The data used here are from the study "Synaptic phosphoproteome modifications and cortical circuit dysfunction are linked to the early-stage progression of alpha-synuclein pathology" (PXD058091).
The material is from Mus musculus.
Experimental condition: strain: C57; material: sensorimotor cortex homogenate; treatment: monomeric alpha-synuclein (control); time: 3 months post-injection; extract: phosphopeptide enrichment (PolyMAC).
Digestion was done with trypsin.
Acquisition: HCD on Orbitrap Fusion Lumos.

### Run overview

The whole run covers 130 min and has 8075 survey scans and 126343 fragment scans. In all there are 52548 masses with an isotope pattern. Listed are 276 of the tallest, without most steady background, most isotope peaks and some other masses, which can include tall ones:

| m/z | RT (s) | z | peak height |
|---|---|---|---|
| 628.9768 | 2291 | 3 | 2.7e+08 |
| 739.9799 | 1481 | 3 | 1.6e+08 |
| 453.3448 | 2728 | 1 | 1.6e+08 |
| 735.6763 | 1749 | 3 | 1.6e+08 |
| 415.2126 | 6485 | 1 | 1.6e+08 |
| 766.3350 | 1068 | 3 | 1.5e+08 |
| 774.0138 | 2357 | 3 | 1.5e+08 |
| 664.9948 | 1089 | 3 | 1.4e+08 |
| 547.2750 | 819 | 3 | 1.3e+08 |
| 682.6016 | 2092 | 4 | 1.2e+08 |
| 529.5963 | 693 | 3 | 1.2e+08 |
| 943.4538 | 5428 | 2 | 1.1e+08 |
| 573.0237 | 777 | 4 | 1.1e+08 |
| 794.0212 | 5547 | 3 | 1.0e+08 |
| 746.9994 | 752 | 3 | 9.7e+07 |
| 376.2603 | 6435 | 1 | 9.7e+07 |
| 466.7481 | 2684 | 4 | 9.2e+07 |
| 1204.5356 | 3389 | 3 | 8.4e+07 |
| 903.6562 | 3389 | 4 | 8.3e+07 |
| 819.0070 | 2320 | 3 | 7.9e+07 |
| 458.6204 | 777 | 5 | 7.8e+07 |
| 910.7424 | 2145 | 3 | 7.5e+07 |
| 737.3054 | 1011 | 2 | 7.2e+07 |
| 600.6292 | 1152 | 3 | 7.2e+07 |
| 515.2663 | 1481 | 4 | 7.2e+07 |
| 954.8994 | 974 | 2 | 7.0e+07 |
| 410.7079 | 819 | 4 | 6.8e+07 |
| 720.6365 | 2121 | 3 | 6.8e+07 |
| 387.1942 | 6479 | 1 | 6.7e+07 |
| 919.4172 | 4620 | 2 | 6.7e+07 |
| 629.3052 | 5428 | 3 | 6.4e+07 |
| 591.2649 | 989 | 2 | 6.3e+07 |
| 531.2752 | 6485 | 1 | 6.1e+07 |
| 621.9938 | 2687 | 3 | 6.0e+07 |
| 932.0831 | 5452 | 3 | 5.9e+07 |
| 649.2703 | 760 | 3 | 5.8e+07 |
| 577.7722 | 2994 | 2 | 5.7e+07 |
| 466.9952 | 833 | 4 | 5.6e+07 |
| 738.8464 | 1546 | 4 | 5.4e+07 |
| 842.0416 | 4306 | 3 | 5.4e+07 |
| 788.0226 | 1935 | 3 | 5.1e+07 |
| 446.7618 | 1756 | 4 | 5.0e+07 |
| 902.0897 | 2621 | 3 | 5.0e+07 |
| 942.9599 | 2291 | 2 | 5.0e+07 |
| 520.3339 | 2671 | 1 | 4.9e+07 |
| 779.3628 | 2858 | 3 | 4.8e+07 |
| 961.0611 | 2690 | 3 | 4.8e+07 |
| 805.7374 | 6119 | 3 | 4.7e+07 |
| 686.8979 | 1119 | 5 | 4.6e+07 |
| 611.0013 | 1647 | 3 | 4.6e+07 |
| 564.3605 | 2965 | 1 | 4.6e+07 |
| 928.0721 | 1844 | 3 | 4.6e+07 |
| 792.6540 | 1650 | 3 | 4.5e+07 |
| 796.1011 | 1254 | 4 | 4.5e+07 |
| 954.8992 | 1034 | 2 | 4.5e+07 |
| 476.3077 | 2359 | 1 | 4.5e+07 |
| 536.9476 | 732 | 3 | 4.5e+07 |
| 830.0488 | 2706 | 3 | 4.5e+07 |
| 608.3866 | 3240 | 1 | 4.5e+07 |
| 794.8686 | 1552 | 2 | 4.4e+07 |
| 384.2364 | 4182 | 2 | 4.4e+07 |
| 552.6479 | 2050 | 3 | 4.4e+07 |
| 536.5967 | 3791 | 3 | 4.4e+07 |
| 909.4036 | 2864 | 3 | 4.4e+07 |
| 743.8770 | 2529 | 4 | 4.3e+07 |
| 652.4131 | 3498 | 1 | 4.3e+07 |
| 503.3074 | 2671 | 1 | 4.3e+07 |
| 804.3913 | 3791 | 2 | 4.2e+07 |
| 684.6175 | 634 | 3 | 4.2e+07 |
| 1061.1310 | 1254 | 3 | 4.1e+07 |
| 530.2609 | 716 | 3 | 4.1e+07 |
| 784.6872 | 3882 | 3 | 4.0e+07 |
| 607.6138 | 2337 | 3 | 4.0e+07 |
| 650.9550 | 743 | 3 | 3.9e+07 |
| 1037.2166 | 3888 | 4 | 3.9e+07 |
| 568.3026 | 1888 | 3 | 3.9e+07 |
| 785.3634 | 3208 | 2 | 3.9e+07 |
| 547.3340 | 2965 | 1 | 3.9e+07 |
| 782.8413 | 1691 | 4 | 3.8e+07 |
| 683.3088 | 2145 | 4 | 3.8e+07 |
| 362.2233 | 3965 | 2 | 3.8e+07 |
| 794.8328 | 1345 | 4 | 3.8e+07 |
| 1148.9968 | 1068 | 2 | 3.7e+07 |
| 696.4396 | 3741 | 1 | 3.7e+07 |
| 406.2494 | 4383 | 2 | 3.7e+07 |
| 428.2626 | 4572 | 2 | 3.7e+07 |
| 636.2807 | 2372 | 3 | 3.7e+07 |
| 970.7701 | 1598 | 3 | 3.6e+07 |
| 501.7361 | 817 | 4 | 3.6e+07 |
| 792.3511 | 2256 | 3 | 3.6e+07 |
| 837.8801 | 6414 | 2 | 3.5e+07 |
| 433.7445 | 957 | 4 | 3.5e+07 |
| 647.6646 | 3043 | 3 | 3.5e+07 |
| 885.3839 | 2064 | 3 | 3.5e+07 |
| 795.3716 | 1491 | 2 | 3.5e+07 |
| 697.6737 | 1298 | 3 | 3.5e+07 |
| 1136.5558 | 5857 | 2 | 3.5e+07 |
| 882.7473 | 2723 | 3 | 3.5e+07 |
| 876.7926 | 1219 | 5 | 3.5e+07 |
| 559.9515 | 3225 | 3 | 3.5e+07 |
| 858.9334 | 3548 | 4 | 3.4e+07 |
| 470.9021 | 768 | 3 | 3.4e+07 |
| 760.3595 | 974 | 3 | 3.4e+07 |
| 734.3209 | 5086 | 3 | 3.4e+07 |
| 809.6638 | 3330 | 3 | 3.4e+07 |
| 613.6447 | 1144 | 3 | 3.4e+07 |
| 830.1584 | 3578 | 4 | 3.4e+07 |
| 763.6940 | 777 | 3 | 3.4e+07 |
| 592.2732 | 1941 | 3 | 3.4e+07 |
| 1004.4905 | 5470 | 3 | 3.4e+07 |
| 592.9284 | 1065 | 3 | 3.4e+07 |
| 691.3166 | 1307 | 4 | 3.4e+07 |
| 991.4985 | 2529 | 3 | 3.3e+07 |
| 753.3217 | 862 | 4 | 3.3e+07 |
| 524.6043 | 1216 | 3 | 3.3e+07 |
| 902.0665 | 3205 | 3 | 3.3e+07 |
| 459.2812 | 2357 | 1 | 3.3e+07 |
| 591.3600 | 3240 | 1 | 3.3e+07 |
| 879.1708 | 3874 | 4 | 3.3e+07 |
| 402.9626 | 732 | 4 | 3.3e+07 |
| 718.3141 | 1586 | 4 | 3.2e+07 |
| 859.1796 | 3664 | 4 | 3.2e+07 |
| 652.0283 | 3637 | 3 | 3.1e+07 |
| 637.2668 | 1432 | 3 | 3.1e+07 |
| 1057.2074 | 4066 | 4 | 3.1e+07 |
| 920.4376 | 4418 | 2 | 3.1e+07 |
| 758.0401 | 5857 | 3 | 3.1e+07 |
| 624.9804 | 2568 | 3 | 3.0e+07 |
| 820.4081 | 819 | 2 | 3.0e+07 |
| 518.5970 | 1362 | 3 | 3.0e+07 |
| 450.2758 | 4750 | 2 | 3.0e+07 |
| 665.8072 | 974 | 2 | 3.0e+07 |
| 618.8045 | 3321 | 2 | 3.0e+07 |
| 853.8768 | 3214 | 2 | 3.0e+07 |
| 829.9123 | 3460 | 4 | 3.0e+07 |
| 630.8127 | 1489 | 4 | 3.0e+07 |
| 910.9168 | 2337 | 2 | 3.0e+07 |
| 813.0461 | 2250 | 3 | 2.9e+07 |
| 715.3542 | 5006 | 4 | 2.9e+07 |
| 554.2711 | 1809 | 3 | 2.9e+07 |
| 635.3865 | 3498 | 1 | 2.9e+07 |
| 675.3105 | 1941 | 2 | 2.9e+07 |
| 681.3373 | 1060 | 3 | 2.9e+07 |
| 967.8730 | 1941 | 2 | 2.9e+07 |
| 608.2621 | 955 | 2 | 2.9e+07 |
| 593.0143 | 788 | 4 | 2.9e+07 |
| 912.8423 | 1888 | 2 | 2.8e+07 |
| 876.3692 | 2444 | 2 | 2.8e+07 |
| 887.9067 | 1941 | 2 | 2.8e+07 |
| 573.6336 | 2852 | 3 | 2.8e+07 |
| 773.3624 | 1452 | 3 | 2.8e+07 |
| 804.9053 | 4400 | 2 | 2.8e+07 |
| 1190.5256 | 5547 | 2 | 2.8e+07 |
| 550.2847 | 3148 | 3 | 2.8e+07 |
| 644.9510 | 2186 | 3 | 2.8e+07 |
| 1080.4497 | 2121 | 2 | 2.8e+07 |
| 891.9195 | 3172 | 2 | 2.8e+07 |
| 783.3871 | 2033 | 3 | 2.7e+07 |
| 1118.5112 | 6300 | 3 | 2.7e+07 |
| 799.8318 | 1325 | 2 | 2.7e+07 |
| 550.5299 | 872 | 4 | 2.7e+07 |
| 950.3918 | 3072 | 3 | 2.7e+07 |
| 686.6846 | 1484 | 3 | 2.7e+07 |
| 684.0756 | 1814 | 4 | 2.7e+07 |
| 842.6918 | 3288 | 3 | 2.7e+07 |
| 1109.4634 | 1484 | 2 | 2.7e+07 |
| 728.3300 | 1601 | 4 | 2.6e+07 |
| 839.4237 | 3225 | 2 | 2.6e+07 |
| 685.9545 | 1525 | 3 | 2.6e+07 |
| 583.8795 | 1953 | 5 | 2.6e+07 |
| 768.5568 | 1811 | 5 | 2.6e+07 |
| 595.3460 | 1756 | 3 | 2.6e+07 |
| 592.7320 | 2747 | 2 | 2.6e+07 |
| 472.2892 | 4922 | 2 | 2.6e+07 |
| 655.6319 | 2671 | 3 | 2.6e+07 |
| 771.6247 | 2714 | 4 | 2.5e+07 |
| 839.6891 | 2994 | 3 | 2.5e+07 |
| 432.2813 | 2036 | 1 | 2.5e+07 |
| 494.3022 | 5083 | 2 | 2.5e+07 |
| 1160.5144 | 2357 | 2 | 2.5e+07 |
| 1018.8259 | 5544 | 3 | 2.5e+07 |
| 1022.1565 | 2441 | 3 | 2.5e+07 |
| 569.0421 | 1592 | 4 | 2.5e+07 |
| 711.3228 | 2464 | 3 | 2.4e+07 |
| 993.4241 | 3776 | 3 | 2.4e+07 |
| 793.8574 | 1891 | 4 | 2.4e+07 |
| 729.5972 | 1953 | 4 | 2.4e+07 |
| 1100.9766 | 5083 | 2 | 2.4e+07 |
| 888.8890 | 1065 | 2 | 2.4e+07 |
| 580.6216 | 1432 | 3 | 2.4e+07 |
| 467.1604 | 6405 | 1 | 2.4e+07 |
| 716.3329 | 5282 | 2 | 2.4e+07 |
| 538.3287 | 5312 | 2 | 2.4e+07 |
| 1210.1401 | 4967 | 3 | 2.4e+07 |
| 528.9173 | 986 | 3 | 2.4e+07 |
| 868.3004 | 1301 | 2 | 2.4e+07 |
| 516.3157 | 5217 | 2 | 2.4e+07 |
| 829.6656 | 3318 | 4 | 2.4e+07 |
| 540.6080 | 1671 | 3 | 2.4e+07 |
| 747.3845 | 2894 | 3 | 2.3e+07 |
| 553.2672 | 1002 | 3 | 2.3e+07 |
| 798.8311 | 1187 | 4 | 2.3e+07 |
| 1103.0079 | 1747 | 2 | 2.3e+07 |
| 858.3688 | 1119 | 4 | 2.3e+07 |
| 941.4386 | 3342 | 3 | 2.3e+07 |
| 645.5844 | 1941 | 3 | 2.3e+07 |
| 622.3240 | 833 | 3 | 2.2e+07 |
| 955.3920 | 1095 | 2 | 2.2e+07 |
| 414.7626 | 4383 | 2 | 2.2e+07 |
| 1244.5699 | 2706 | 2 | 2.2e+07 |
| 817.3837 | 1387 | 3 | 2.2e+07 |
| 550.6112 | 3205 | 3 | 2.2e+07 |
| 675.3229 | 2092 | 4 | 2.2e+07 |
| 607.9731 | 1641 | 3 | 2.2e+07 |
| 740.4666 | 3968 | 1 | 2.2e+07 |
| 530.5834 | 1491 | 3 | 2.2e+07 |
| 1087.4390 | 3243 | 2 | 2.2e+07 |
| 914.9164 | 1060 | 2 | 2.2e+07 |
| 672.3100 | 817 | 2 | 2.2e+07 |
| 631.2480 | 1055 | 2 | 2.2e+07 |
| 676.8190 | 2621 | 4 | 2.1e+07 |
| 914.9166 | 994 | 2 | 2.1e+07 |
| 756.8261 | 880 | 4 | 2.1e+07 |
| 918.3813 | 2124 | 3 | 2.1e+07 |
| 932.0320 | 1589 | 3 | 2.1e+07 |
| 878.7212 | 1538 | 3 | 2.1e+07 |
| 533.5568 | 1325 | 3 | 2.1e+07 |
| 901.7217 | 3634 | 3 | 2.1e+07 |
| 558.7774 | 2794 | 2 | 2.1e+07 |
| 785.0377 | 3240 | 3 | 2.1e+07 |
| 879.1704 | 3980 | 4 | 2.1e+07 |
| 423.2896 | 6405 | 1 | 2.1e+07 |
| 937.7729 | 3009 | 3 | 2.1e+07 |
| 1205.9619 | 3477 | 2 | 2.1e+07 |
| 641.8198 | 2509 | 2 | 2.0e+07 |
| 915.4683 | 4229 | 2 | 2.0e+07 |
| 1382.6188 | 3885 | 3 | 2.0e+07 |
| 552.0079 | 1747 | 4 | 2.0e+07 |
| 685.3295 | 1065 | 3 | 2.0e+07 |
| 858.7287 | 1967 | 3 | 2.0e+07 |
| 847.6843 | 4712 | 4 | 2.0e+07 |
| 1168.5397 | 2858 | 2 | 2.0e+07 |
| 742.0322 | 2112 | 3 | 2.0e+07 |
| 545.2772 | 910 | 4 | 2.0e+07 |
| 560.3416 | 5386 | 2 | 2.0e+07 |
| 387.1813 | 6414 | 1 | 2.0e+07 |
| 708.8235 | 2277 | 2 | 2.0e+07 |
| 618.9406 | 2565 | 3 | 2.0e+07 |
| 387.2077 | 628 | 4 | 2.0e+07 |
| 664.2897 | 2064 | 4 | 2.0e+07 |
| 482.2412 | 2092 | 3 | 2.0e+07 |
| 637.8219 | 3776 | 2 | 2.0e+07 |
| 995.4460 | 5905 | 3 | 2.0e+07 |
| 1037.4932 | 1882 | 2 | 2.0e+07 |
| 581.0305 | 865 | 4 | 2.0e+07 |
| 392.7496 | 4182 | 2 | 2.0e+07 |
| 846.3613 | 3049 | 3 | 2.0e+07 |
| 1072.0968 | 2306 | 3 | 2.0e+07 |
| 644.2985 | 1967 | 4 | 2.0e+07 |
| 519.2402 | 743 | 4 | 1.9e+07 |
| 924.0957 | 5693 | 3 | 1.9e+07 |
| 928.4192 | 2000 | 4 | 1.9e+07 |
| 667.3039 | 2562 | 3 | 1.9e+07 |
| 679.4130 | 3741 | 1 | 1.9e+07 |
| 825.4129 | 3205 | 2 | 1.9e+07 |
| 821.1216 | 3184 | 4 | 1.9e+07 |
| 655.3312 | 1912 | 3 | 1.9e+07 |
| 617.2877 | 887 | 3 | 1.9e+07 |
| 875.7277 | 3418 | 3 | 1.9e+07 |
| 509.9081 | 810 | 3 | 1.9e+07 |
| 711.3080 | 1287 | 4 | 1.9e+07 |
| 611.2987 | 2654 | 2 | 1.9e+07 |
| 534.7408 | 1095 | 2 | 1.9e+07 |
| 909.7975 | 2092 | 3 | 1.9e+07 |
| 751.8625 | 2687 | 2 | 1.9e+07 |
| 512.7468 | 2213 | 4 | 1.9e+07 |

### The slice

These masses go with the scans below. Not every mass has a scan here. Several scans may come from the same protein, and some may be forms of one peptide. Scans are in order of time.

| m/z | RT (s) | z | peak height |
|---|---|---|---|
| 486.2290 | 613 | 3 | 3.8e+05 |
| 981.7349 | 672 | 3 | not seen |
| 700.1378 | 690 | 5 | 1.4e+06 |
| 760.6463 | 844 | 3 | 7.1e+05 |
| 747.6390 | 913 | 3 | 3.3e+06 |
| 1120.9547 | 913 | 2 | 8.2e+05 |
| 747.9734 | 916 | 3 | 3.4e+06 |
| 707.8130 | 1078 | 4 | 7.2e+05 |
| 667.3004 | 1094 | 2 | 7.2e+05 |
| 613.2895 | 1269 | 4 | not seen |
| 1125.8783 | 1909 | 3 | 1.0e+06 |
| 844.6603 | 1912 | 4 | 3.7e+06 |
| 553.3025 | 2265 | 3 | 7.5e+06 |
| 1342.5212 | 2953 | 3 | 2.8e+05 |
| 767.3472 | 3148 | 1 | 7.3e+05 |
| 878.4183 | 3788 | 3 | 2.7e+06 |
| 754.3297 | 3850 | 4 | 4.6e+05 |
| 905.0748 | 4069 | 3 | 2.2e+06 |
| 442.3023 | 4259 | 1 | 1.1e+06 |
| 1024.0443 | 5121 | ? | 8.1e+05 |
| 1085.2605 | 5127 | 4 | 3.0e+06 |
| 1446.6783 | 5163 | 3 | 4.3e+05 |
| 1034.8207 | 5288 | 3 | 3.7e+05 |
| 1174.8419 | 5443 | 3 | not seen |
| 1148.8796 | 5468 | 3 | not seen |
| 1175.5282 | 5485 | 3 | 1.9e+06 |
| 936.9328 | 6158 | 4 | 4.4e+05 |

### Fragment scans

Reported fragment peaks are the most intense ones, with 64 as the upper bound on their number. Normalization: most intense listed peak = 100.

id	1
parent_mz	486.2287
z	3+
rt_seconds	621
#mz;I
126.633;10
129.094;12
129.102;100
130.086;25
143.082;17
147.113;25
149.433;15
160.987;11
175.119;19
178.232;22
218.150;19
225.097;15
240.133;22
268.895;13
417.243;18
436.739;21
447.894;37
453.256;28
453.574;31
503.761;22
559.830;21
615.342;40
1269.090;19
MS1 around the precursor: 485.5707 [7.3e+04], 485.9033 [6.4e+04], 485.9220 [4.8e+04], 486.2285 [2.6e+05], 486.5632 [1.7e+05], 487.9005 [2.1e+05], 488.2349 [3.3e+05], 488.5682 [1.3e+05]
Proposed peptides: {"KSHHANS(ph)PTAGAAK": 0.85, "KS(ph)HHANSPTAGAAK": 0.05}
The fragments leave the site open.
Fragment ions (best match):
- 129.102: y1-H2O
- 615.342: y7
- 453.574: precursor-H3PO4^3
- 147.113: y1
- 130.086: y1-NH3
- 503.761: y11-H3PO4^2
- 218.150: y2
- 417.243: y5

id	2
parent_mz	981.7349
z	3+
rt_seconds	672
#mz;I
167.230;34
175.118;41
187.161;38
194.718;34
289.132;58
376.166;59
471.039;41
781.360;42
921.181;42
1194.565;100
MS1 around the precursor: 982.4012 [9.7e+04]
Proposed peptides: {"C(cam)KSPTSDHVNGHC(cam)TS(ph)PTSQSC(cam)SSGKR as its M+1 isotope": 0.25, "C(cam)KSPT(ph)SDHVN(deam)GHC(cam)TSPTSQSC(cam)SSGKR": 0.20, "something else": 0.55}
Fragment ions (best match):
- 1194.565: y11
- 376.166: b3
- 289.132: b2
- 781.360: y7
- 175.118: y1

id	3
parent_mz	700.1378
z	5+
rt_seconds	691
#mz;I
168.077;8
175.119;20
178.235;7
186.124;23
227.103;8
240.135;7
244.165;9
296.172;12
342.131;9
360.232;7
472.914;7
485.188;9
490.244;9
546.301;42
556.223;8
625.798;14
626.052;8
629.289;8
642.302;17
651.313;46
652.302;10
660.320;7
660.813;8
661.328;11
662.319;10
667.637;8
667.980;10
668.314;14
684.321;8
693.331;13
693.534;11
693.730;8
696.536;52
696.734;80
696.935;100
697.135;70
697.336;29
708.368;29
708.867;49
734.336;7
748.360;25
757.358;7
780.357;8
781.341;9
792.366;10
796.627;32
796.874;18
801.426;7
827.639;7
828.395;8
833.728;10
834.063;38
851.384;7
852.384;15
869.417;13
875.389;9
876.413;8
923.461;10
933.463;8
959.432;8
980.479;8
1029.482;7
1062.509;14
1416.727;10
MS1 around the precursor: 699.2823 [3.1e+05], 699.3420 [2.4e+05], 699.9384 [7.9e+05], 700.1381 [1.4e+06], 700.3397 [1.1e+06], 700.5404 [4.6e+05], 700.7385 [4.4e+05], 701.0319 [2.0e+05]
Proposed peptides: not identified

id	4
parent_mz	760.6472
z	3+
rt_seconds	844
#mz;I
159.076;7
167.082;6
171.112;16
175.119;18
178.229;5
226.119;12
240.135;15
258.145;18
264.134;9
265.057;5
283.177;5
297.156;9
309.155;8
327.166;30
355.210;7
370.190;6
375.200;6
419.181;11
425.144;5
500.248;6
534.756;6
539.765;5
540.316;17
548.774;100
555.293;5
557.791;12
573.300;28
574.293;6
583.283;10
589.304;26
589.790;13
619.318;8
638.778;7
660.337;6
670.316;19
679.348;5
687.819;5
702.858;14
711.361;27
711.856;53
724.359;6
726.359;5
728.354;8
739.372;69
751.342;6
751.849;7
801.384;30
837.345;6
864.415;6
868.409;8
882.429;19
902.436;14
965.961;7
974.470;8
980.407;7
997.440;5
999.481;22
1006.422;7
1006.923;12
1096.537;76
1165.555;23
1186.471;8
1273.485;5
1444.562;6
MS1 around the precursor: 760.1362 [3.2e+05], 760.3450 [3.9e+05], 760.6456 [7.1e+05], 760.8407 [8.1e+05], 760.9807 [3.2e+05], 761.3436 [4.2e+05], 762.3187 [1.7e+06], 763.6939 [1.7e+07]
Proposed peptides: {"VASAESC(cam)HSEQQEPS(ph)PTAER": 0.90}
Fragment ions:
- 739.372: y7-H3PO4
- 573.300: y5
- 258.145: b3
- 175.119: y1
- 171.112: b2
- 240.135: b3-H2O
- 1006.923: y18-H3PO4^2+i
- 419.181: y7^2
- 868.409: y8-H3PO4
- 1186.471: b11
- 1006.422: y18-H3PO4^2
- 837.345: y7
- 370.190: y7-H3PO4^2
- 375.200: y3
- 555.293: y5-H2O

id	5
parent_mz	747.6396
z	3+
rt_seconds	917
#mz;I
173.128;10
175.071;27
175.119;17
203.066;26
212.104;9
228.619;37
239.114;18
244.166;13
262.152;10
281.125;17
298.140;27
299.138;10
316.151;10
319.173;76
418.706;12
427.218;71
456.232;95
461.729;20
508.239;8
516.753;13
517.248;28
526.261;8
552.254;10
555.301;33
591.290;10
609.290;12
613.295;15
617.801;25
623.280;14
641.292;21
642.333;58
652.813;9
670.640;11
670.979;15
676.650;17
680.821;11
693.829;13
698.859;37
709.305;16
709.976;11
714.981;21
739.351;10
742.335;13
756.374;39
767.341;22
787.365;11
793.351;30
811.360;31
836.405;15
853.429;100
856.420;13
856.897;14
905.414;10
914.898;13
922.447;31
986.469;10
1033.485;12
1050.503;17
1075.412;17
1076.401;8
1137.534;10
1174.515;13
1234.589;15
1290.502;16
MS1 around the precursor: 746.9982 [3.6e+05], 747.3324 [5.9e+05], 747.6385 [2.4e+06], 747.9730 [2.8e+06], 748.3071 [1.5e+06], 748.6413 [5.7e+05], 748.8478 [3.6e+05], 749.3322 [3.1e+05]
Proposed peptides: {"DSLSTHTS(ph)PSQS(ph)PNSVHGSR": 0.95}
Fragment ions:
- 853.429: y8
- 456.232: y4
- 319.173: y3
- 427.218: y8^2
- 642.333: y6
- 756.374: y7
- 228.619: y4^2
- 555.301: y5
- 922.447: y9-H3PO4
- 811.360: b8-H3PO4
- 175.071: a2
- 298.140: b3-H2O
- 203.066: b2
- 617.801: y12-H3PO4^2
- 714.981: precursor-H3PO4^3
- 641.292: b6
- 461.729: y9-H3PO4^2
- 239.114: int. TH
- 1075.412: b10-H2O
- 281.125: int. PNS-H2O
- 1050.503: y10-H3PO4
- 175.119: y1
- 1290.502: b12-H3PO4
- 836.405: y8-NH3
- 613.295: a6
- 1234.589: y12-H3PO4
- 623.280: b6-H2O
- 742.335: b7
- 418.706: y8-NH3^2
- 299.138: int. PNS
- 739.351: y7-NH3
- 316.151: b3
- 1137.534: y11-H3PO4
- 262.152: y2
- 212.104: int. PN

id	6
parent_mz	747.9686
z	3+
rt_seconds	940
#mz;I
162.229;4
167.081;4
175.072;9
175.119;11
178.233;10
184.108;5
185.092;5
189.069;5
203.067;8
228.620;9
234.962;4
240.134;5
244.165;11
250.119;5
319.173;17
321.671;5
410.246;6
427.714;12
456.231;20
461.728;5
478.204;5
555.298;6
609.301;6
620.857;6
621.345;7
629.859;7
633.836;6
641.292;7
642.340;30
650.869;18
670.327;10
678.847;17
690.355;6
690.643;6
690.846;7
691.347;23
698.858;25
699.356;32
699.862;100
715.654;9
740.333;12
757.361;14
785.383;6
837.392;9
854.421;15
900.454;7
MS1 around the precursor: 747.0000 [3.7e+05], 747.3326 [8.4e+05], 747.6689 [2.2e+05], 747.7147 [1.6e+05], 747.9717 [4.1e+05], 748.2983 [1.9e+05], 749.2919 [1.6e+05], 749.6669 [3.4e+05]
Against scan 5, this peptide measures about 0.99 Da heavier. The peaks in common include that scan's b2, y1, y3, y4, y4^2, y5 and y6. Shifted by that mass, divided by the ion's charge: scan 5's y7 to 757.361, y8 to 854.421, y8^2 to 427.714.
Proposed peptides: {"DSLS(ph)T(ph)HTSPSQSPN(deam)SVHGSR": 0.75, "something else": 0.25}
Fragment ions:
- 642.340: y6
- 456.231: y4
- 319.173: y3
- 854.421: y8
- 757.361: y7
- 740.333: y7-NH3
- 427.714: y8^2
- 175.119: y1
- 228.620: y4^2
- 175.072: a2
- 837.392: y8-NH3
- 203.067: b2
- 555.298: y5
- 321.671: y6^2

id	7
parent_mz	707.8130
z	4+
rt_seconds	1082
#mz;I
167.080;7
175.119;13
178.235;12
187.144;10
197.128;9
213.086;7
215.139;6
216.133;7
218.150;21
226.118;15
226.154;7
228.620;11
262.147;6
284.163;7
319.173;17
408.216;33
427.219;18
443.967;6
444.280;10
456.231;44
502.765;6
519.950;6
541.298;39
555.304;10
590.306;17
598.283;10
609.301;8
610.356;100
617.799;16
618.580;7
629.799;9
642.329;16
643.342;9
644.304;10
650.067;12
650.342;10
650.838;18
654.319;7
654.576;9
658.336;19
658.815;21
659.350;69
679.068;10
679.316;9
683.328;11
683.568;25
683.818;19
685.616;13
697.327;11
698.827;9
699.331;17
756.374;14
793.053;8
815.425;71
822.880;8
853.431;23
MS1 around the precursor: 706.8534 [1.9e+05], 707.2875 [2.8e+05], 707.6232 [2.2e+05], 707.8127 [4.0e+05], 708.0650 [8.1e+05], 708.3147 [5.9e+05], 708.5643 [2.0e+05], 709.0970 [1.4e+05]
Proposed peptides: {"LTSASKDSLSTHTS(ph)PSQS(ph)PNSVHGSR": 0.25, "LTSASKDSLSTHTS(ph)PS(ph)QSPNSVHGSR": 0.10, "LTSASKDSLS(ph)THTSPSQS(ph)PNSVHGSR": 0.05, "LTSASKDS(ph)LSTHTSPSQS(ph)PNSVHGSR": 0.05, "something else": 0.55}
The fragments leave the site open.
Fragment ions (best match):
- 456.231: y4
- 853.431: y8
- 427.219: y8^2
- 319.173: y3
- 617.799: y12-H3PO4^2
- 642.329: y6
- 756.374: y7
- 175.119: y1
- 228.620: y4^2
- 187.144: a2
- 555.304: y5
- 197.128: b2-H2O
- 284.163: b3-H2O
- 215.139: b2

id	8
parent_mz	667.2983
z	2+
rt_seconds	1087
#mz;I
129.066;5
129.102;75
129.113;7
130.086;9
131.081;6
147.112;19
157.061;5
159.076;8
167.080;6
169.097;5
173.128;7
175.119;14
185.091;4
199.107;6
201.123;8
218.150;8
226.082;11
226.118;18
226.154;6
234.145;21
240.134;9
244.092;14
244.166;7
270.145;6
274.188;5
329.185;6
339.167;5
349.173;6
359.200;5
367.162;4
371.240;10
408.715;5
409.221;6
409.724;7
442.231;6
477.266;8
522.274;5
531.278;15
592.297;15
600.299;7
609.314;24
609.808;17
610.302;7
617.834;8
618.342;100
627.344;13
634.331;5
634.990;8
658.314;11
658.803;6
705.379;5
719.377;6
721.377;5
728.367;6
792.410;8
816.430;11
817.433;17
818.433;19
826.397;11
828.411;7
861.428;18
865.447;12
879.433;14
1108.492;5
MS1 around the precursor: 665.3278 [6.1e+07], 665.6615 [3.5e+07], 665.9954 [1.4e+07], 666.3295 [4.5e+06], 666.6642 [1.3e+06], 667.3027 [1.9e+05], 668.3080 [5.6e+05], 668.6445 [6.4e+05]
Proposed peptides: {"SSS(ph)ISSIDKDSK": 0.60, "SS(ph)SISSIDKDSK": 0.15, "S(ph)SSISSIDKDSK": 0.10, "SSSIS(ph)SIDKDSK": 0.10}
The fragments leave the site open.
Fragment ions (best match):
- 129.102: y1-H2O
- 234.145: y2
- 147.112: y1
- 861.428: y8-H2O
- 592.297: y5
- 531.278: y10-H3PO4^2
- 244.092: b3-H3PO4
- 879.433: y8
- 130.086: y1-NH3
- 792.410: y7
- 477.266: y4
- 349.173: y3
- 157.061: b2-H2O
- 705.379: y6

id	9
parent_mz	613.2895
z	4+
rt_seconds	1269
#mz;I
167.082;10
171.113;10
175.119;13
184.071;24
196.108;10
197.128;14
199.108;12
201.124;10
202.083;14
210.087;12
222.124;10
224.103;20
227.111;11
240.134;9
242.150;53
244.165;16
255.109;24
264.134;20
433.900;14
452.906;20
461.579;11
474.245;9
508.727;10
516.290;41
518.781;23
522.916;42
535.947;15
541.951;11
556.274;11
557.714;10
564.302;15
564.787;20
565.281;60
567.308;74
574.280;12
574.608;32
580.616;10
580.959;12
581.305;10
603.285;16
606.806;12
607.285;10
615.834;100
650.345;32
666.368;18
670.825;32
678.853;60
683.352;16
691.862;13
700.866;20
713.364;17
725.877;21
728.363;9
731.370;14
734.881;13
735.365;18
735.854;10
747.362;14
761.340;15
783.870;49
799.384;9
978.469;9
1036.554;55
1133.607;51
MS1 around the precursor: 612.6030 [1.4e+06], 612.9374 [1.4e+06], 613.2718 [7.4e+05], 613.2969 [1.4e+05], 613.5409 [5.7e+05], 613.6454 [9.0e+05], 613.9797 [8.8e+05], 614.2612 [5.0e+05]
Proposed peptides: {"LGTGGGGSPDKS(ph)PSAQELKEQGNR": 0.55, "LGTGGGGS(ph)PDKSPSAQELKEQGNR": 0.20, "LGTGGGGSPDKSPS(ph)AQELKEQGNR": 0.05, "something else": 0.20}
The fragments leave the site open.
Fragment ions (best match):
- 678.853: y12^2
- 452.906: y12^3
- 713.364: y6-H2O
- 244.165: a3
- 603.285: y5
- 731.370: y6
- 175.119: y1
- 171.113: b2
- 474.245: y4

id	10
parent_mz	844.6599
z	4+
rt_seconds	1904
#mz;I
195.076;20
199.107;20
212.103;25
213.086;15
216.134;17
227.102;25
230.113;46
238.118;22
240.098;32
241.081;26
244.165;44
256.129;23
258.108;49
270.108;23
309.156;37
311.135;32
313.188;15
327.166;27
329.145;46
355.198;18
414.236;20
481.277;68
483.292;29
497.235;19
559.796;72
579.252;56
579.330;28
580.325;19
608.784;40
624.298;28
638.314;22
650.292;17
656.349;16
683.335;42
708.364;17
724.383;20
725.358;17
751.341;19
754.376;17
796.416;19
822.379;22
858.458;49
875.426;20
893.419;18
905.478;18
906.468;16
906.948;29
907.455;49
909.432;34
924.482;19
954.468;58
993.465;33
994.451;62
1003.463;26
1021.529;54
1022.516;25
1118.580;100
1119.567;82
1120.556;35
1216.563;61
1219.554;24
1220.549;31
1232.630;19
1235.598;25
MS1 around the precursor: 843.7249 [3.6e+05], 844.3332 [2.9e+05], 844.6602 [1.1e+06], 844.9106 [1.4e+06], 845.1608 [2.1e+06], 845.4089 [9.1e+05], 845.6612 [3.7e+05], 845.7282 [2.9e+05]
Proposed peptides: {"QEAPSTKGPDPEPTQPGTVKNPPEAATAPAS(ph)PK": 0.90}
Fragment ions:
- 1118.580: y12-H3PO4
- 559.796: y12-H3PO4^2
- 481.277: y5-H3PO4
- 994.451: b10-NH3
- 1216.563: y12
- 579.252: y5
- 1021.529: y11-H3PO4
- 258.108: b2
- 907.455: y18^2+i
- 329.145: b3
- 230.113: a2
- 244.165: y2
- 608.784: y12^2
- 309.156: int. NPP
- 1120.556: b22-NH3^2
- 993.465: b10-H2O
- 240.098: b2-H2O
- 311.135: b3-H2O
- 1220.549: b12-NH3
- 906.948: y18^2
- 483.292: int. PGTVK
- 327.166: int. PTQ
- 241.081: b2-NH3
- 212.103: int. NP
- 227.102: int. PE
- 1219.554: b12-H2O
- 270.108: int. GPD
- 256.129: int. APS
- 822.379: y8
- 238.118: int. APS-H2O
- 199.107: int. PT
- 414.236: int. PSTK
- 924.482: y10-H3PO4
- 1232.630: y13-H3PO4
- 497.235: b10-H2O^2
- 751.341: y7
- 355.198: int. PGTV
- 893.419: y9
- 650.292: y6
- 213.086: int. PD
- 313.188: y3-H3PO4

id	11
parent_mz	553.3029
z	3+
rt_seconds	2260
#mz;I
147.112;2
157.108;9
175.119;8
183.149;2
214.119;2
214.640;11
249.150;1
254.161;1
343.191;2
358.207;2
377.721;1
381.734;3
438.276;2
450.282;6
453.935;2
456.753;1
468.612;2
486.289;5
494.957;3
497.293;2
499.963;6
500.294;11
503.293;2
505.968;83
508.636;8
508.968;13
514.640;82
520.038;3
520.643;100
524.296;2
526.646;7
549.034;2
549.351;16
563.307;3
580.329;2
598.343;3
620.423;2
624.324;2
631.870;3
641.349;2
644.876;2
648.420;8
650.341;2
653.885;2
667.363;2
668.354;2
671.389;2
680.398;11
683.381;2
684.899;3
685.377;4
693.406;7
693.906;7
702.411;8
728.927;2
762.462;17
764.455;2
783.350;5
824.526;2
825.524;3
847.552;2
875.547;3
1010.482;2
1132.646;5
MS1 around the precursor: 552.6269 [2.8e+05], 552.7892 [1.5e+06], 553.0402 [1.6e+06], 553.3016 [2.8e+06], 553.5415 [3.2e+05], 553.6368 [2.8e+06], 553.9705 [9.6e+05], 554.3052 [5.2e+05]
Proposed peptides: {"RPPVVVNLSTS(ph)PRR": 0.98}
Fragment ions:
- 520.643: precursor-H3PO4^3
- 762.462: b7
- 549.351: b5
- 214.640: y3^2
- 157.108: y1-H2O
- 648.420: b6
- 702.411: y13-H3PO4^2
- 175.119: y1
- 693.906: b13-H3PO4^2+i
- 693.406: b13-H3PO4^2
- 450.282: b4
- 1132.646: b11-H3PO4
- 783.350: y6
- 685.377: y6-H3PO4
- 381.734: b7^2
- 598.343: y5-H3PO4
- 875.547: b8
- 497.293: y4-H3PO4
- 214.119: int. VN
- 620.423: a6
- 343.191: y6-H3PO4^2
- 1010.482: y8
- 847.552: a8
- 438.276: b8^2
- 653.885: y12-H3PO4^2
- 249.150: y4-H3PO4^2
- 456.753: y8-H3PO4^2
- 254.161: b2

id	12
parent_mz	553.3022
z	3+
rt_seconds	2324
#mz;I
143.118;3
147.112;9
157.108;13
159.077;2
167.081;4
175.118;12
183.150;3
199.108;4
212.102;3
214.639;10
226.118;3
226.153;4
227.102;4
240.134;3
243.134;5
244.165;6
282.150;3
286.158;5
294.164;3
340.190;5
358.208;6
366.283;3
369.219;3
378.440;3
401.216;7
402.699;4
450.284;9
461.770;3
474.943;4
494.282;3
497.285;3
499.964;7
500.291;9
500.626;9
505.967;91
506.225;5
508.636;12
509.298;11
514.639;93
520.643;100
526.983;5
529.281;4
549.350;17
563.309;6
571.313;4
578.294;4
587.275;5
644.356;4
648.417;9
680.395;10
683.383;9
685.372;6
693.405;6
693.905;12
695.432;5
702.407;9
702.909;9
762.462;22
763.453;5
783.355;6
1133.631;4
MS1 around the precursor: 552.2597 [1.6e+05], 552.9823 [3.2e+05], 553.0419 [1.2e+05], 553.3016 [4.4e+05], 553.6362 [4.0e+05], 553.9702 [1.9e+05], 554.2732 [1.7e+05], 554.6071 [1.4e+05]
Same precursor as scan 11. Shared peaks include that scan's b4, b5, b6, b7, y1, y3^2 and y6.
Proposed peptides: {"RPPVVVNLSTS(ph)PRR": 0.80, "RPPVVVNLS(ph)TSPRR": 0.10, "RPPVVVNLST(ph)SPRR": 0.05}
The fragments leave the site open.
Fragment ions (best match):
- 520.643: precursor-H3PO4^3
- 762.462: b7
- 549.350: b5
- 157.108: y1-H2O
- 175.118: y1
- 214.639: y3^2
- 702.909: y13-H3PO4^2+i
- 702.407: y13-H3PO4^2
- 648.417: b6
- 450.284: b4
- 693.405: b13-H3PO4^2
- 783.355: y6
- 685.372: y6-H3PO4
- 497.285: y4-H3PO4

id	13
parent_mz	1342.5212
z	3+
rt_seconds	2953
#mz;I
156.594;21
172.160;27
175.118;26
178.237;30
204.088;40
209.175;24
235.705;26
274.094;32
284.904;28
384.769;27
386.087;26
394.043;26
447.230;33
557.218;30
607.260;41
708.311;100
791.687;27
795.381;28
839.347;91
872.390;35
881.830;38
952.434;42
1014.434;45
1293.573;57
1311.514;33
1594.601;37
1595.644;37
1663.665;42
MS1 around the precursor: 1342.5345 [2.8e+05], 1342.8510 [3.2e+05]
Proposed peptides: {"SPPASAGSTEEPTGSGEAADAS(ph)PEPS(ph)ADEDDLMTC(cam)SNAR as its M+1 isotope": 0.45, "SPPASAGSTEEPTGS(ph)GEAADASPEPS(ph)ADEDDLMTC(cam)SNAR as its M+1 isotope": 0.10, "SPPASAGSTEEPT(ph)GSGEAADASPEPS(ph)ADEDDLMTC(cam)SNAR as its M+1 isotope": 0.05, "something else": 0.40}
The fragments leave the site open.
Fragment ions (best match):
- 708.311: y6
- 839.347: y7
- 1014.434: b11
- 1663.665: y15-H3PO4
- 952.434: y8
- 607.260: y5
- 447.230: y4
- 175.118: y1

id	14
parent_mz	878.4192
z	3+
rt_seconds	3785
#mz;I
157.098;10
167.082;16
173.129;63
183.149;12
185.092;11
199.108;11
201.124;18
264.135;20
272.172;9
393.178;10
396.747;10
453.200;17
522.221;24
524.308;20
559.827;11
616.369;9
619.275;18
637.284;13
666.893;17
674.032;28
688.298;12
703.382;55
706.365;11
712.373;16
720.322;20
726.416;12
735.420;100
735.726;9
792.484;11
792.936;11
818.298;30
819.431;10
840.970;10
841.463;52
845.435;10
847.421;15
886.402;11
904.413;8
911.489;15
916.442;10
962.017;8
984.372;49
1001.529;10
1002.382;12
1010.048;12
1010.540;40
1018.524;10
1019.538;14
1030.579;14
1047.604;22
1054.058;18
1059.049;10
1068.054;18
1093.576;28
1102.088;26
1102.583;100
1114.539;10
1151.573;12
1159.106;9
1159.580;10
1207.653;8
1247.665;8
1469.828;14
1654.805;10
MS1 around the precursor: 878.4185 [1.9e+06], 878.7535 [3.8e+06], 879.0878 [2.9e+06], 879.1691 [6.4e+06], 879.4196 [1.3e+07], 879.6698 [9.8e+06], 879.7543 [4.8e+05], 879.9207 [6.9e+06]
Proposed peptides: {"SLSGSTNTVSS(ph)EGVTKDSIPC(cam)LSVK": 0.15, "SLSGSTNTVS(ph)SEGVTKDSIPC(cam)LSVK": 0.10, "SLSGS(ph)TNTVSSEGVTKDSIPC(cam)LSVK": 0.10, "SLS(ph)GSTNTVSSEGVTKDSIPC(cam)LSVK": 0.10, "something else": 0.55}
The fragments leave the site open.
Fragment ions (best match):
- 173.129: a2
- 703.382: y6
- 201.124: b2
- 847.421: b9
- 1018.524: y9
- 916.442: b10-H2O
- 1247.665: y11

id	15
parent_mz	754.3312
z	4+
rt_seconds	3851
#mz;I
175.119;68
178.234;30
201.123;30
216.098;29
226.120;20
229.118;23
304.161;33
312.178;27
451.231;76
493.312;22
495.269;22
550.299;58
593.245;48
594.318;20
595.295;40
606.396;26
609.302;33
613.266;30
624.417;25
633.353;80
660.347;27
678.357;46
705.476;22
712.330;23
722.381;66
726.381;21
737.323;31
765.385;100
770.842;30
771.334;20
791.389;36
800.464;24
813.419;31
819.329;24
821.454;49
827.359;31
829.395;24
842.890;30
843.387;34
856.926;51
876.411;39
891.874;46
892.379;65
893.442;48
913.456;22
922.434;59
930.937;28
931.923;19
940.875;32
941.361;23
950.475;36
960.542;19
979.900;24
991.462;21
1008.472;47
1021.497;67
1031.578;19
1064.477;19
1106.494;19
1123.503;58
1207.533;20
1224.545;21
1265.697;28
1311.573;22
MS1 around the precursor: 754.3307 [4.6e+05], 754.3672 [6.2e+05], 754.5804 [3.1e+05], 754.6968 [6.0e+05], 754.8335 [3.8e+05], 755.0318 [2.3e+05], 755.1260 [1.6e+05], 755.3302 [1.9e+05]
Proposed peptides: {"S(ph)RSLS(ph)PGRSPSSYDNEIVMMNHVYK": 0.25, "SRSLS(ph)PGRS(ph)PSSYDNEIVMMNHVYK": 0.20, "SRS(ph)LS(ph)PGRSPSSYDNEIVMMNHVYK": 0.10, "SRSLS(ph)PGRSPS(ph)SYDNEIVMMNHVYK": 0.05, "something else": 0.40}
The fragments leave the site open.
Fragment ions (best match):
- 1021.497: y8
- 892.379: b16-H3PO4^2+i
- 922.434: y7
- 593.245: b10^2
- 891.874: b16-H3PO4^2
- 791.389: y6
- 940.875: b16^2
- 827.359: b15-H3PO4^2
- 660.347: y5
- 819.329: b14^2

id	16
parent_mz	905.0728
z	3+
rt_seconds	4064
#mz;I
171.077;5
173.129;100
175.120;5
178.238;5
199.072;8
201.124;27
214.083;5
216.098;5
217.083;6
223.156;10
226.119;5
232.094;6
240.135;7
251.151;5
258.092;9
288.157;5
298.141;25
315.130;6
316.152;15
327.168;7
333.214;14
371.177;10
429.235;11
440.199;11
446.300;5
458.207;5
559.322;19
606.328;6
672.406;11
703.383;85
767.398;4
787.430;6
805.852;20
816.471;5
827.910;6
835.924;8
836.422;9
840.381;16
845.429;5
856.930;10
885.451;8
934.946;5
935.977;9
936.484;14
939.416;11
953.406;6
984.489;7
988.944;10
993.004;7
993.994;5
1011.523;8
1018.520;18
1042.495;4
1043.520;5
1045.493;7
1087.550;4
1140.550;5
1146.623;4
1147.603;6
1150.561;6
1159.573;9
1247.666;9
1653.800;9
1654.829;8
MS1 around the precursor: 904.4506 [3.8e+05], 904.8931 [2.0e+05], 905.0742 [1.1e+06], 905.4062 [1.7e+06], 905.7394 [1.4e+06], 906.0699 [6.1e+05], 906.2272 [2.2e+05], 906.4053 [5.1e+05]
Proposed peptides: {"SLSGS(ph)TNTVS(ph)SEGVTKDSIPC(cam)LSVK": 0.10, "SLSGS(ph)TNTVSS(ph)EGVTKDSIPC(cam)LSVK": 0.10, "SLSGS(ph)TNT(ph)VSSEGVTKDSIPC(cam)LSVK": 0.10, "SLSGSTNTVS(ph)S(ph)EGVTKDSIPC(cam)LSVK": 0.10, "something else": 0.60}
The fragments leave the site open.
Fragment ions (best match):
- 173.129: a2
- 703.383: y6
- 201.124: b2
- 298.141: int. DSI-H2O
- 1018.520: y9
- 316.152: int. DSI
- 333.214: y3
- 371.177: int. IPC(cam)
- 1247.666: y11
- 258.092: int. PC(cam)
- 199.072: int. SE-H2O
- 327.168: b4-H2O
- 217.083: int. SE
- 606.328: y5
- 446.300: y4
- 458.207: int. SIPC(cam)
- 216.098: int. TN
- 934.946: y17-NH3^2
- 288.157: b3
- 816.471: y7
- 993.994: y18^2
- 1042.495: y19-NH3^2
- 1146.623: y10

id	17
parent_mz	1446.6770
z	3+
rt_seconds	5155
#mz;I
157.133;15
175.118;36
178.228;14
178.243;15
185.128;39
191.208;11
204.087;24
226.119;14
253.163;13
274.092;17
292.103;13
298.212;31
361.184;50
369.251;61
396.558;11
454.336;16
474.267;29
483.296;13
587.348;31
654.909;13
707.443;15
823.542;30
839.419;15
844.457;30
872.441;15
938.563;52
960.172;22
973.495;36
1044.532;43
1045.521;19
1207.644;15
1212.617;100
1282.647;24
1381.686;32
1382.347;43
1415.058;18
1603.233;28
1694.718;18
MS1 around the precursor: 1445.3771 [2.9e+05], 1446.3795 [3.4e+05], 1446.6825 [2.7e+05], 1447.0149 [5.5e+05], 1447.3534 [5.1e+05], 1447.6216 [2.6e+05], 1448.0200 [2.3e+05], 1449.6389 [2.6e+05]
Proposed peptides: {"IALALNKVDGPDVALKDS(ph)DQVAQSDGEES(ph)PAAEEQLLGER": 0.50, "IALALNKVDGPDVALKDSDQVAQS(ph)DGEES(ph)PAAEEQLLGER": 0.35}
The fragments leave the site open.
Fragment ions (best match):
- 1212.617: y11
- 369.251: b4
- 938.563: b9
- 361.184: y3
- 1044.532: y9
- 185.128: b2
- 175.118: y1
- 973.495: y8
- 298.212: b3
- 587.348: y5
- 823.542: b8
- 844.457: y7
- 474.267: y4
- 1603.233: b30-H2O^2
- 1694.718: y15
- 1207.644: b12
- 707.443: b7-NH3
- 157.133: a2

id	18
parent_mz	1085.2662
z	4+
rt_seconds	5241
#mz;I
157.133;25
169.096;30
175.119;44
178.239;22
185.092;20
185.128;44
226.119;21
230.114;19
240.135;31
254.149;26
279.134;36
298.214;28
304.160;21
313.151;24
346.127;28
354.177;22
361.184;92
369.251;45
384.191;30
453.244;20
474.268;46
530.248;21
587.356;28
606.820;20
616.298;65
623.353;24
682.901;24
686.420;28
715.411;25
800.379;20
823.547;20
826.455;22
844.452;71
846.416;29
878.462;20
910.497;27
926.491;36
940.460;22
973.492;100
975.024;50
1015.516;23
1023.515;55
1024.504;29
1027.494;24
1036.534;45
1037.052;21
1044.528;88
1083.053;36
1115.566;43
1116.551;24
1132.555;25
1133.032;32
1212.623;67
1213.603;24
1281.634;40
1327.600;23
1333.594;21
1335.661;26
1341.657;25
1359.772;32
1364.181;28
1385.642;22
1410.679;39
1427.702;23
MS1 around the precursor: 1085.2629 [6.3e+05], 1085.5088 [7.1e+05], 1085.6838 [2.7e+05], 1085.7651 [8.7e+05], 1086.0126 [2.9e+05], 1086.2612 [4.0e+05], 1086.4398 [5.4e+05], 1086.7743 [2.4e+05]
Proposed peptides: {"IALALNKVDGPDVALKDS(ph)DQVAQSDGEES(ph)PAAEEQLLGER": 0.45, "IALALNKVDGPDVALKDSDQVAQS(ph)DGEES(ph)PAAEEQLLGER": 0.40, "something else": 0.15}
The fragments leave the site open.
Fragment ions (best match):
- 973.492: y8
- 361.184: y3
- 1044.528: y9
- 844.452: y7
- 1212.623: y11
- 474.268: y4
- 369.251: b4
- 185.128: b2
- 175.119: y1
- 1115.566: y10
- 1281.634: y12-H3PO4
- 1410.679: y13-H3PO4
- 1359.772: b14-H2O
- 240.135: int. PAA
- 169.096: int. PA
- 298.214: b3
- 587.356: y5
- 715.411: y6
- 157.133: a2
- 1027.494: y9-NH3
- 826.455: y7-H2O
- 304.160: y2
- 606.820: y11^2
- 823.547: b8

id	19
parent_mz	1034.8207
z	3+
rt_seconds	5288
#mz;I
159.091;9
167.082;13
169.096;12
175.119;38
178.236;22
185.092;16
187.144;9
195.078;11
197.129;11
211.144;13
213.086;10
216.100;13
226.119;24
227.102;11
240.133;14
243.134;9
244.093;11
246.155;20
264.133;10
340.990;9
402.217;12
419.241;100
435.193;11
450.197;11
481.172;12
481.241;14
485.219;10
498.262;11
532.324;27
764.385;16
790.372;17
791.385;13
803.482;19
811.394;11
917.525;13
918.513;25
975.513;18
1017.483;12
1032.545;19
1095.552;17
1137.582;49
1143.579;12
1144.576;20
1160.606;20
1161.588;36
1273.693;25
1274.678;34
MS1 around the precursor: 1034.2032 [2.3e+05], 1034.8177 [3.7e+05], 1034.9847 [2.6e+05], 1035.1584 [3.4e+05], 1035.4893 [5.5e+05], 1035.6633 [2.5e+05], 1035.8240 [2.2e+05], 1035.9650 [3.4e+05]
Proposed peptides: {"PGPTQTLS(ph)PNGENNNDIIQDNGTIIPFR": 0.70, "PGPTQT(ph)LSPNGENNNDIIQDNGTIIPFR": 0.20}
The fragments leave the site open.
Fragment ions (best match):
- 419.241: y3
- 175.119: y1
- 532.324: y4
- 1273.693: y11
- 1160.606: y10
- 803.482: y7
- 1032.545: y9
- 481.241: b5
- 917.525: y8
- 402.217: y3-NH3
- 1143.579: y10-NH3

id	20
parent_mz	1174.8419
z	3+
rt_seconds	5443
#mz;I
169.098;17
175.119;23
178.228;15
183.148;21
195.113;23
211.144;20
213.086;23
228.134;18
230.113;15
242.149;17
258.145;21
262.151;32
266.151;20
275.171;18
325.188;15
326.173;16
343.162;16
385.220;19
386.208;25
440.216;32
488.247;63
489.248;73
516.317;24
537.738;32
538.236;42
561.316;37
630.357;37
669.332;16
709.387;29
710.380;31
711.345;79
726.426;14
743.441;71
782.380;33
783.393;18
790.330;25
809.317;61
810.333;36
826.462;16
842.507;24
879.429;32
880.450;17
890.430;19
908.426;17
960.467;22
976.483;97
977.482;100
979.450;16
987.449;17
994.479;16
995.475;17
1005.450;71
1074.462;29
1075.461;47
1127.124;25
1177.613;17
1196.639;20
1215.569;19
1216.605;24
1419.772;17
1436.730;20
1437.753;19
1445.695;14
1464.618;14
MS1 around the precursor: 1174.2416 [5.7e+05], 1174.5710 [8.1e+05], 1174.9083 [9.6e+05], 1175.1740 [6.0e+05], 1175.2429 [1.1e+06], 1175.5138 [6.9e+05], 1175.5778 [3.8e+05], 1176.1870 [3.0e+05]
Proposed peptides: {"KSPDLGEYDPLTQADS(ph)DES(ph)EDDLVLNLQQK": 0.45, "KSPDLGEYDPLT(ph)QADSDES(ph)EDDLVLNLQQK": 0.30, "KSPDLGEYDPLT(ph)QADS(ph)DESEDDLVLNLQQK": 0.15}
The fragments leave the site open.
Fragment ions (best match):
- 743.441: y6
- 1005.450: b9
- 630.357: y5
- 262.151: b5-H2O^2
- 386.208: y3-NH3
- 516.317: y4
- 842.507: y7
- 258.145: y2-NH3
- 385.220: y3-H2O
- 890.430: b8
- 275.171: y2
- 987.449: b9-H2O
- 326.173: int. PDL

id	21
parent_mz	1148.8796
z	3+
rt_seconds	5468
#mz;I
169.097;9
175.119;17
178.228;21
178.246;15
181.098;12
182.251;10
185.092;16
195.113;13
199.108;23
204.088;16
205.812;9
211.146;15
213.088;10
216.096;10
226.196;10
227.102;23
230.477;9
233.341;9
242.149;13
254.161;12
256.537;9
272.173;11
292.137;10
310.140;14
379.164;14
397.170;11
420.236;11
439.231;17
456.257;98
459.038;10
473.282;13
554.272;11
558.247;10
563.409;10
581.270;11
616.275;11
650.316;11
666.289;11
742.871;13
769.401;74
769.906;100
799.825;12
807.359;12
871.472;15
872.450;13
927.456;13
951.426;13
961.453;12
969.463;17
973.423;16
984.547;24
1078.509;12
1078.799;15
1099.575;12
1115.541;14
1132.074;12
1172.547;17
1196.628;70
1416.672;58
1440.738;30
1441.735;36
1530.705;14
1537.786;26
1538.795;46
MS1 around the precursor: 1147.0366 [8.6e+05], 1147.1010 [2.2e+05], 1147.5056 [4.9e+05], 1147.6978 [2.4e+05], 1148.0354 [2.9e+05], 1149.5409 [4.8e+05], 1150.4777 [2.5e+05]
Proposed peptides: {"LQC(cam)DVEDIIT(ph)PEPETSPPFPDLSSQLPPSR": 0.55, "LQC(cam)DVEDIITPEPETS(ph)PPFPDLSSQLPPSR": 0.30, "something else": 0.15}
The fragments leave the site open.
Fragment ions (best match):
- 769.906: y14^2+i
- 456.257: y4
- 769.401: y14^2
- 1196.628: y11
- 1538.795: y14+i
- 1441.735: y13+i
- 1440.738: y13
- 1537.786: y14
- 984.547: y9
- 439.231: y4-NH3
- 175.119: y1
- 973.423: b8
- 871.472: y8
- 242.149: b2
- 1099.575: y10
- 616.275: b5

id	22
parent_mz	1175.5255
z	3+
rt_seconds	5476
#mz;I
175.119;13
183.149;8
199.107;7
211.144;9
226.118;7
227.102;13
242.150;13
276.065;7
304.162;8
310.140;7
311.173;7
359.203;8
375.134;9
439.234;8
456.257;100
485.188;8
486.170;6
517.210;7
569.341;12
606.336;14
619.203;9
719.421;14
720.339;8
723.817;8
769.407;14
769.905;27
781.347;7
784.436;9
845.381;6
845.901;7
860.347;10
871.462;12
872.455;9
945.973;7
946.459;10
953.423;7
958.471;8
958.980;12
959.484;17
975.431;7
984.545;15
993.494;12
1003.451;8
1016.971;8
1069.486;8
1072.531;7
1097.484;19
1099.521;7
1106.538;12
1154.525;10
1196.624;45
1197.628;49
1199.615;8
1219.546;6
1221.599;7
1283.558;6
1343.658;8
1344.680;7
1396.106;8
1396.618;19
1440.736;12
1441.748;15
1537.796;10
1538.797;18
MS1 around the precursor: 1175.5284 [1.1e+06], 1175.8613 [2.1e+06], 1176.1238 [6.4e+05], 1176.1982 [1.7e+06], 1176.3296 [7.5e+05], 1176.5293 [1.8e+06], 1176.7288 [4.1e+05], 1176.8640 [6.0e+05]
Proposed peptides: {"LQC(cam)DVEDIIT(ph)PEPETS(ph)PPFPDLSSQLPPSR": 0.65, "LQC(cam)DVEDIIT(ph)PEPET(ph)SPPFPDLSSQLPPSR": 0.10, "LQC(cam)DVEDIITPEPET(ph)S(ph)PPFPDLSSQLPPSR": 0.10}
The fragments leave the site open.
Fragment ions (best match):
- 456.257: y4
- 1197.628: y11+i
- 1196.624: y11
- 1538.797: y14+i
- 1441.748: y13+i
- 984.545: y9
- 769.407: y14^2
- 242.150: b2
- 175.119: y1
- 871.462: y8
- 569.341: y5
- 1440.736: y13
- 1537.796: y14
- 860.347: b7
- 784.436: y7
- 375.134: int. C(cam)DV
- 1069.486: b9-NH3
- 439.234: y4-NH3
- 359.203: y3
- 517.210: b4

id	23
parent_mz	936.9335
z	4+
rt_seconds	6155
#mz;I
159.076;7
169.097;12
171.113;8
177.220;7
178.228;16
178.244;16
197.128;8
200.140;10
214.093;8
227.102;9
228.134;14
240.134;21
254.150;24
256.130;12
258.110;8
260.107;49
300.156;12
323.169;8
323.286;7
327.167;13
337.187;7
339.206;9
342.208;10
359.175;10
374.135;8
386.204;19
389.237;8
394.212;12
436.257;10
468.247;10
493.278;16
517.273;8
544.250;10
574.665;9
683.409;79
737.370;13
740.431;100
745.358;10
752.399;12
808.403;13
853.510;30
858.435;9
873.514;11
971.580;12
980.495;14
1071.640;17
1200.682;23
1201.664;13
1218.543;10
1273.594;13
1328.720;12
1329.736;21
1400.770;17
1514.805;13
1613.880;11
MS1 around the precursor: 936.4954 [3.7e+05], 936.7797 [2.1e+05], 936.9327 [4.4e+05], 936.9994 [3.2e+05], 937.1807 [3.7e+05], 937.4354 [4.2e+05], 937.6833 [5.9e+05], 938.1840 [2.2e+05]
Proposed peptides: {"ASLNPFDEDDLSS(ph)PTEGAIS(ph)PAAVEAFLGPPAAVTK": 0.30, "ASLNPFDEDDLS(ph)SPTEGAIS(ph)PAAVEAFLGPPAAVTK": 0.10, "ASLNPFDEDDLS(ph)S(ph)PTEGAISPAAVEAFLGPPAAVTK": 0.10, "something else": 0.50}
The fragments leave the site open.
Fragment ions (best match):
- 740.431: y8
- 683.409: y7
- 853.510: y9
- 254.150: b3-H2O
- 240.134: int. PAA
- 386.204: b4
- 300.156: int. AVE
- 359.175: int. NPF
- 468.247: int. PAAVE
- 436.257: int. PPAAV
- 745.358: b7
- 342.208: y7^2
- 258.110: int. EGA
- 323.169: int. GPPA
- 337.187: int. PPAA
- 159.076: b2

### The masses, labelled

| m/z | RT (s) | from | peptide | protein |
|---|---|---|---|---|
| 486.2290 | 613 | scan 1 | KSHHANS(ph)PTAGAAK (site uncertain) | Mapre2 |
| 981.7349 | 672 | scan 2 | C(cam)KSPTSDHVNGHC(cam)TS(ph)PTSQSC(cam)SSGKR as its M+1 isotope (only a guess) | Stxbp5l, if the peptide is right |
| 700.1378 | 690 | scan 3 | no label | - |
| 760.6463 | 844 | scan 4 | VASAESC(cam)HSEQQEPS(ph)PTAER | Aagab |
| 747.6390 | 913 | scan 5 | DSLSTHTS(ph)PSQS(ph)PNSVHGSR | Rbsn |
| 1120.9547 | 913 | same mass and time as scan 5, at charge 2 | DSLSTHTS(ph)PSQS(ph)PNSVHGSR | Rbsn |
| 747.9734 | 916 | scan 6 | DSLS(ph)T(ph)HTSPSQSPN(deam)SVHGSR (uncertain) | Rbsn, if the peptide is right |
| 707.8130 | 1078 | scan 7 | LTSASKDSLSTHTS(ph)PSQS(ph)PNSVHGSR (only a guess) | Rbsn, if the peptide is right |
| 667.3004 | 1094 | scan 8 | SSS(ph)ISSIDKDSK (site uncertain) | Stxbp5l |
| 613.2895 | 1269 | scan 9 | LGTGGGGSPDKS(ph)PSAQELKEQGNR (site uncertain) | Stub1 |
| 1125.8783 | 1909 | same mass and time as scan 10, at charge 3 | QEAPSTKGPDPEPTQPGTVKNPPEAATAPAS(ph)PK | Ncam1 |
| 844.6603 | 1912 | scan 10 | QEAPSTKGPDPEPTQPGTVKNPPEAATAPAS(ph)PK | Ncam1 |
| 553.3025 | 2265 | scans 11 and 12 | RPPVVVNLSTS(ph)PRR | Ajm1 |
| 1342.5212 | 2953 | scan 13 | SPPASAGSTEEPTGSGEAADAS(ph)PEPS(ph)ADEDDLMTC(cam)SNAR as its M+1 isotope (only a guess) | Ajm1, if the peptide is right |
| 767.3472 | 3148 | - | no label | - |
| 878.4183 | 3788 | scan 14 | SLSGSTNTVSS(ph)EGVTKDSIPC(cam)LSVK (only a guess) | Stxbp5l, if the peptide is right |
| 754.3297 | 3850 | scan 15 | S(ph)RSLS(ph)PGRSPSSYDNEIVMMNHVYK (only a guess) | Mast1, if the peptide is right |
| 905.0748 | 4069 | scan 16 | SLSGS(ph)TNTVS(ph)SEGVTKDSIPC(cam)LSVK (only a guess) | Stxbp5l, if the peptide is right |
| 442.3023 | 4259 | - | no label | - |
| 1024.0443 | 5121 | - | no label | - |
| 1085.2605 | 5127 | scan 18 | IALALNKVDGPDVALKDS(ph)DQVAQSDGEES(ph)PAAEEQLLGER (site uncertain) | Sec31a |
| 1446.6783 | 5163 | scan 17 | IALALNKVDGPDVALKDS(ph)DQVAQSDGEES(ph)PAAEEQLLGER (site uncertain) | Sec31a |
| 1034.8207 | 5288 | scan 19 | PGPTQTLS(ph)PNGENNNDIIQDNGTIIPFR (site uncertain) | Mapre2 |
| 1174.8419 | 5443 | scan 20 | KSPDLGEYDPLTQADS(ph)DES(ph)EDDLVLNLQQK (site uncertain) | Fam234b |
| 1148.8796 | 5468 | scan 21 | LQC(cam)DVEDIIT(ph)PEPETSPPFPDLSSQLPPSR (site uncertain) | Stxbp5l |
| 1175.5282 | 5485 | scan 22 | LQC(cam)DVEDIIT(ph)PEPETS(ph)PPFPDLSSQLPPSR (site uncertain) | Stxbp5l |
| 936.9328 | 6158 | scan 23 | ASLNPFDEDDLSS(ph)PTEGAIS(ph)PAAVEAFLGPPAAVTK (only a guess) | Rbsn, if the peptide is right |

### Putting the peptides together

- Scans 1 and 19: 2 peptides of Microtubule-associated protein RP/EB family member 2 (Mapre2, Q8R001). These scans cover residues 2-29 and 193-206 of its 326 residues.
- Scans 8, 21 and 22: 2 peptides of Syntaxin-binding protein 5-like (Stxbp5l, Q5DQR4). These scans cover residues 558-587 and 817-828 of its 1185 residues. Scans 2, 14 and 16 may belong here too.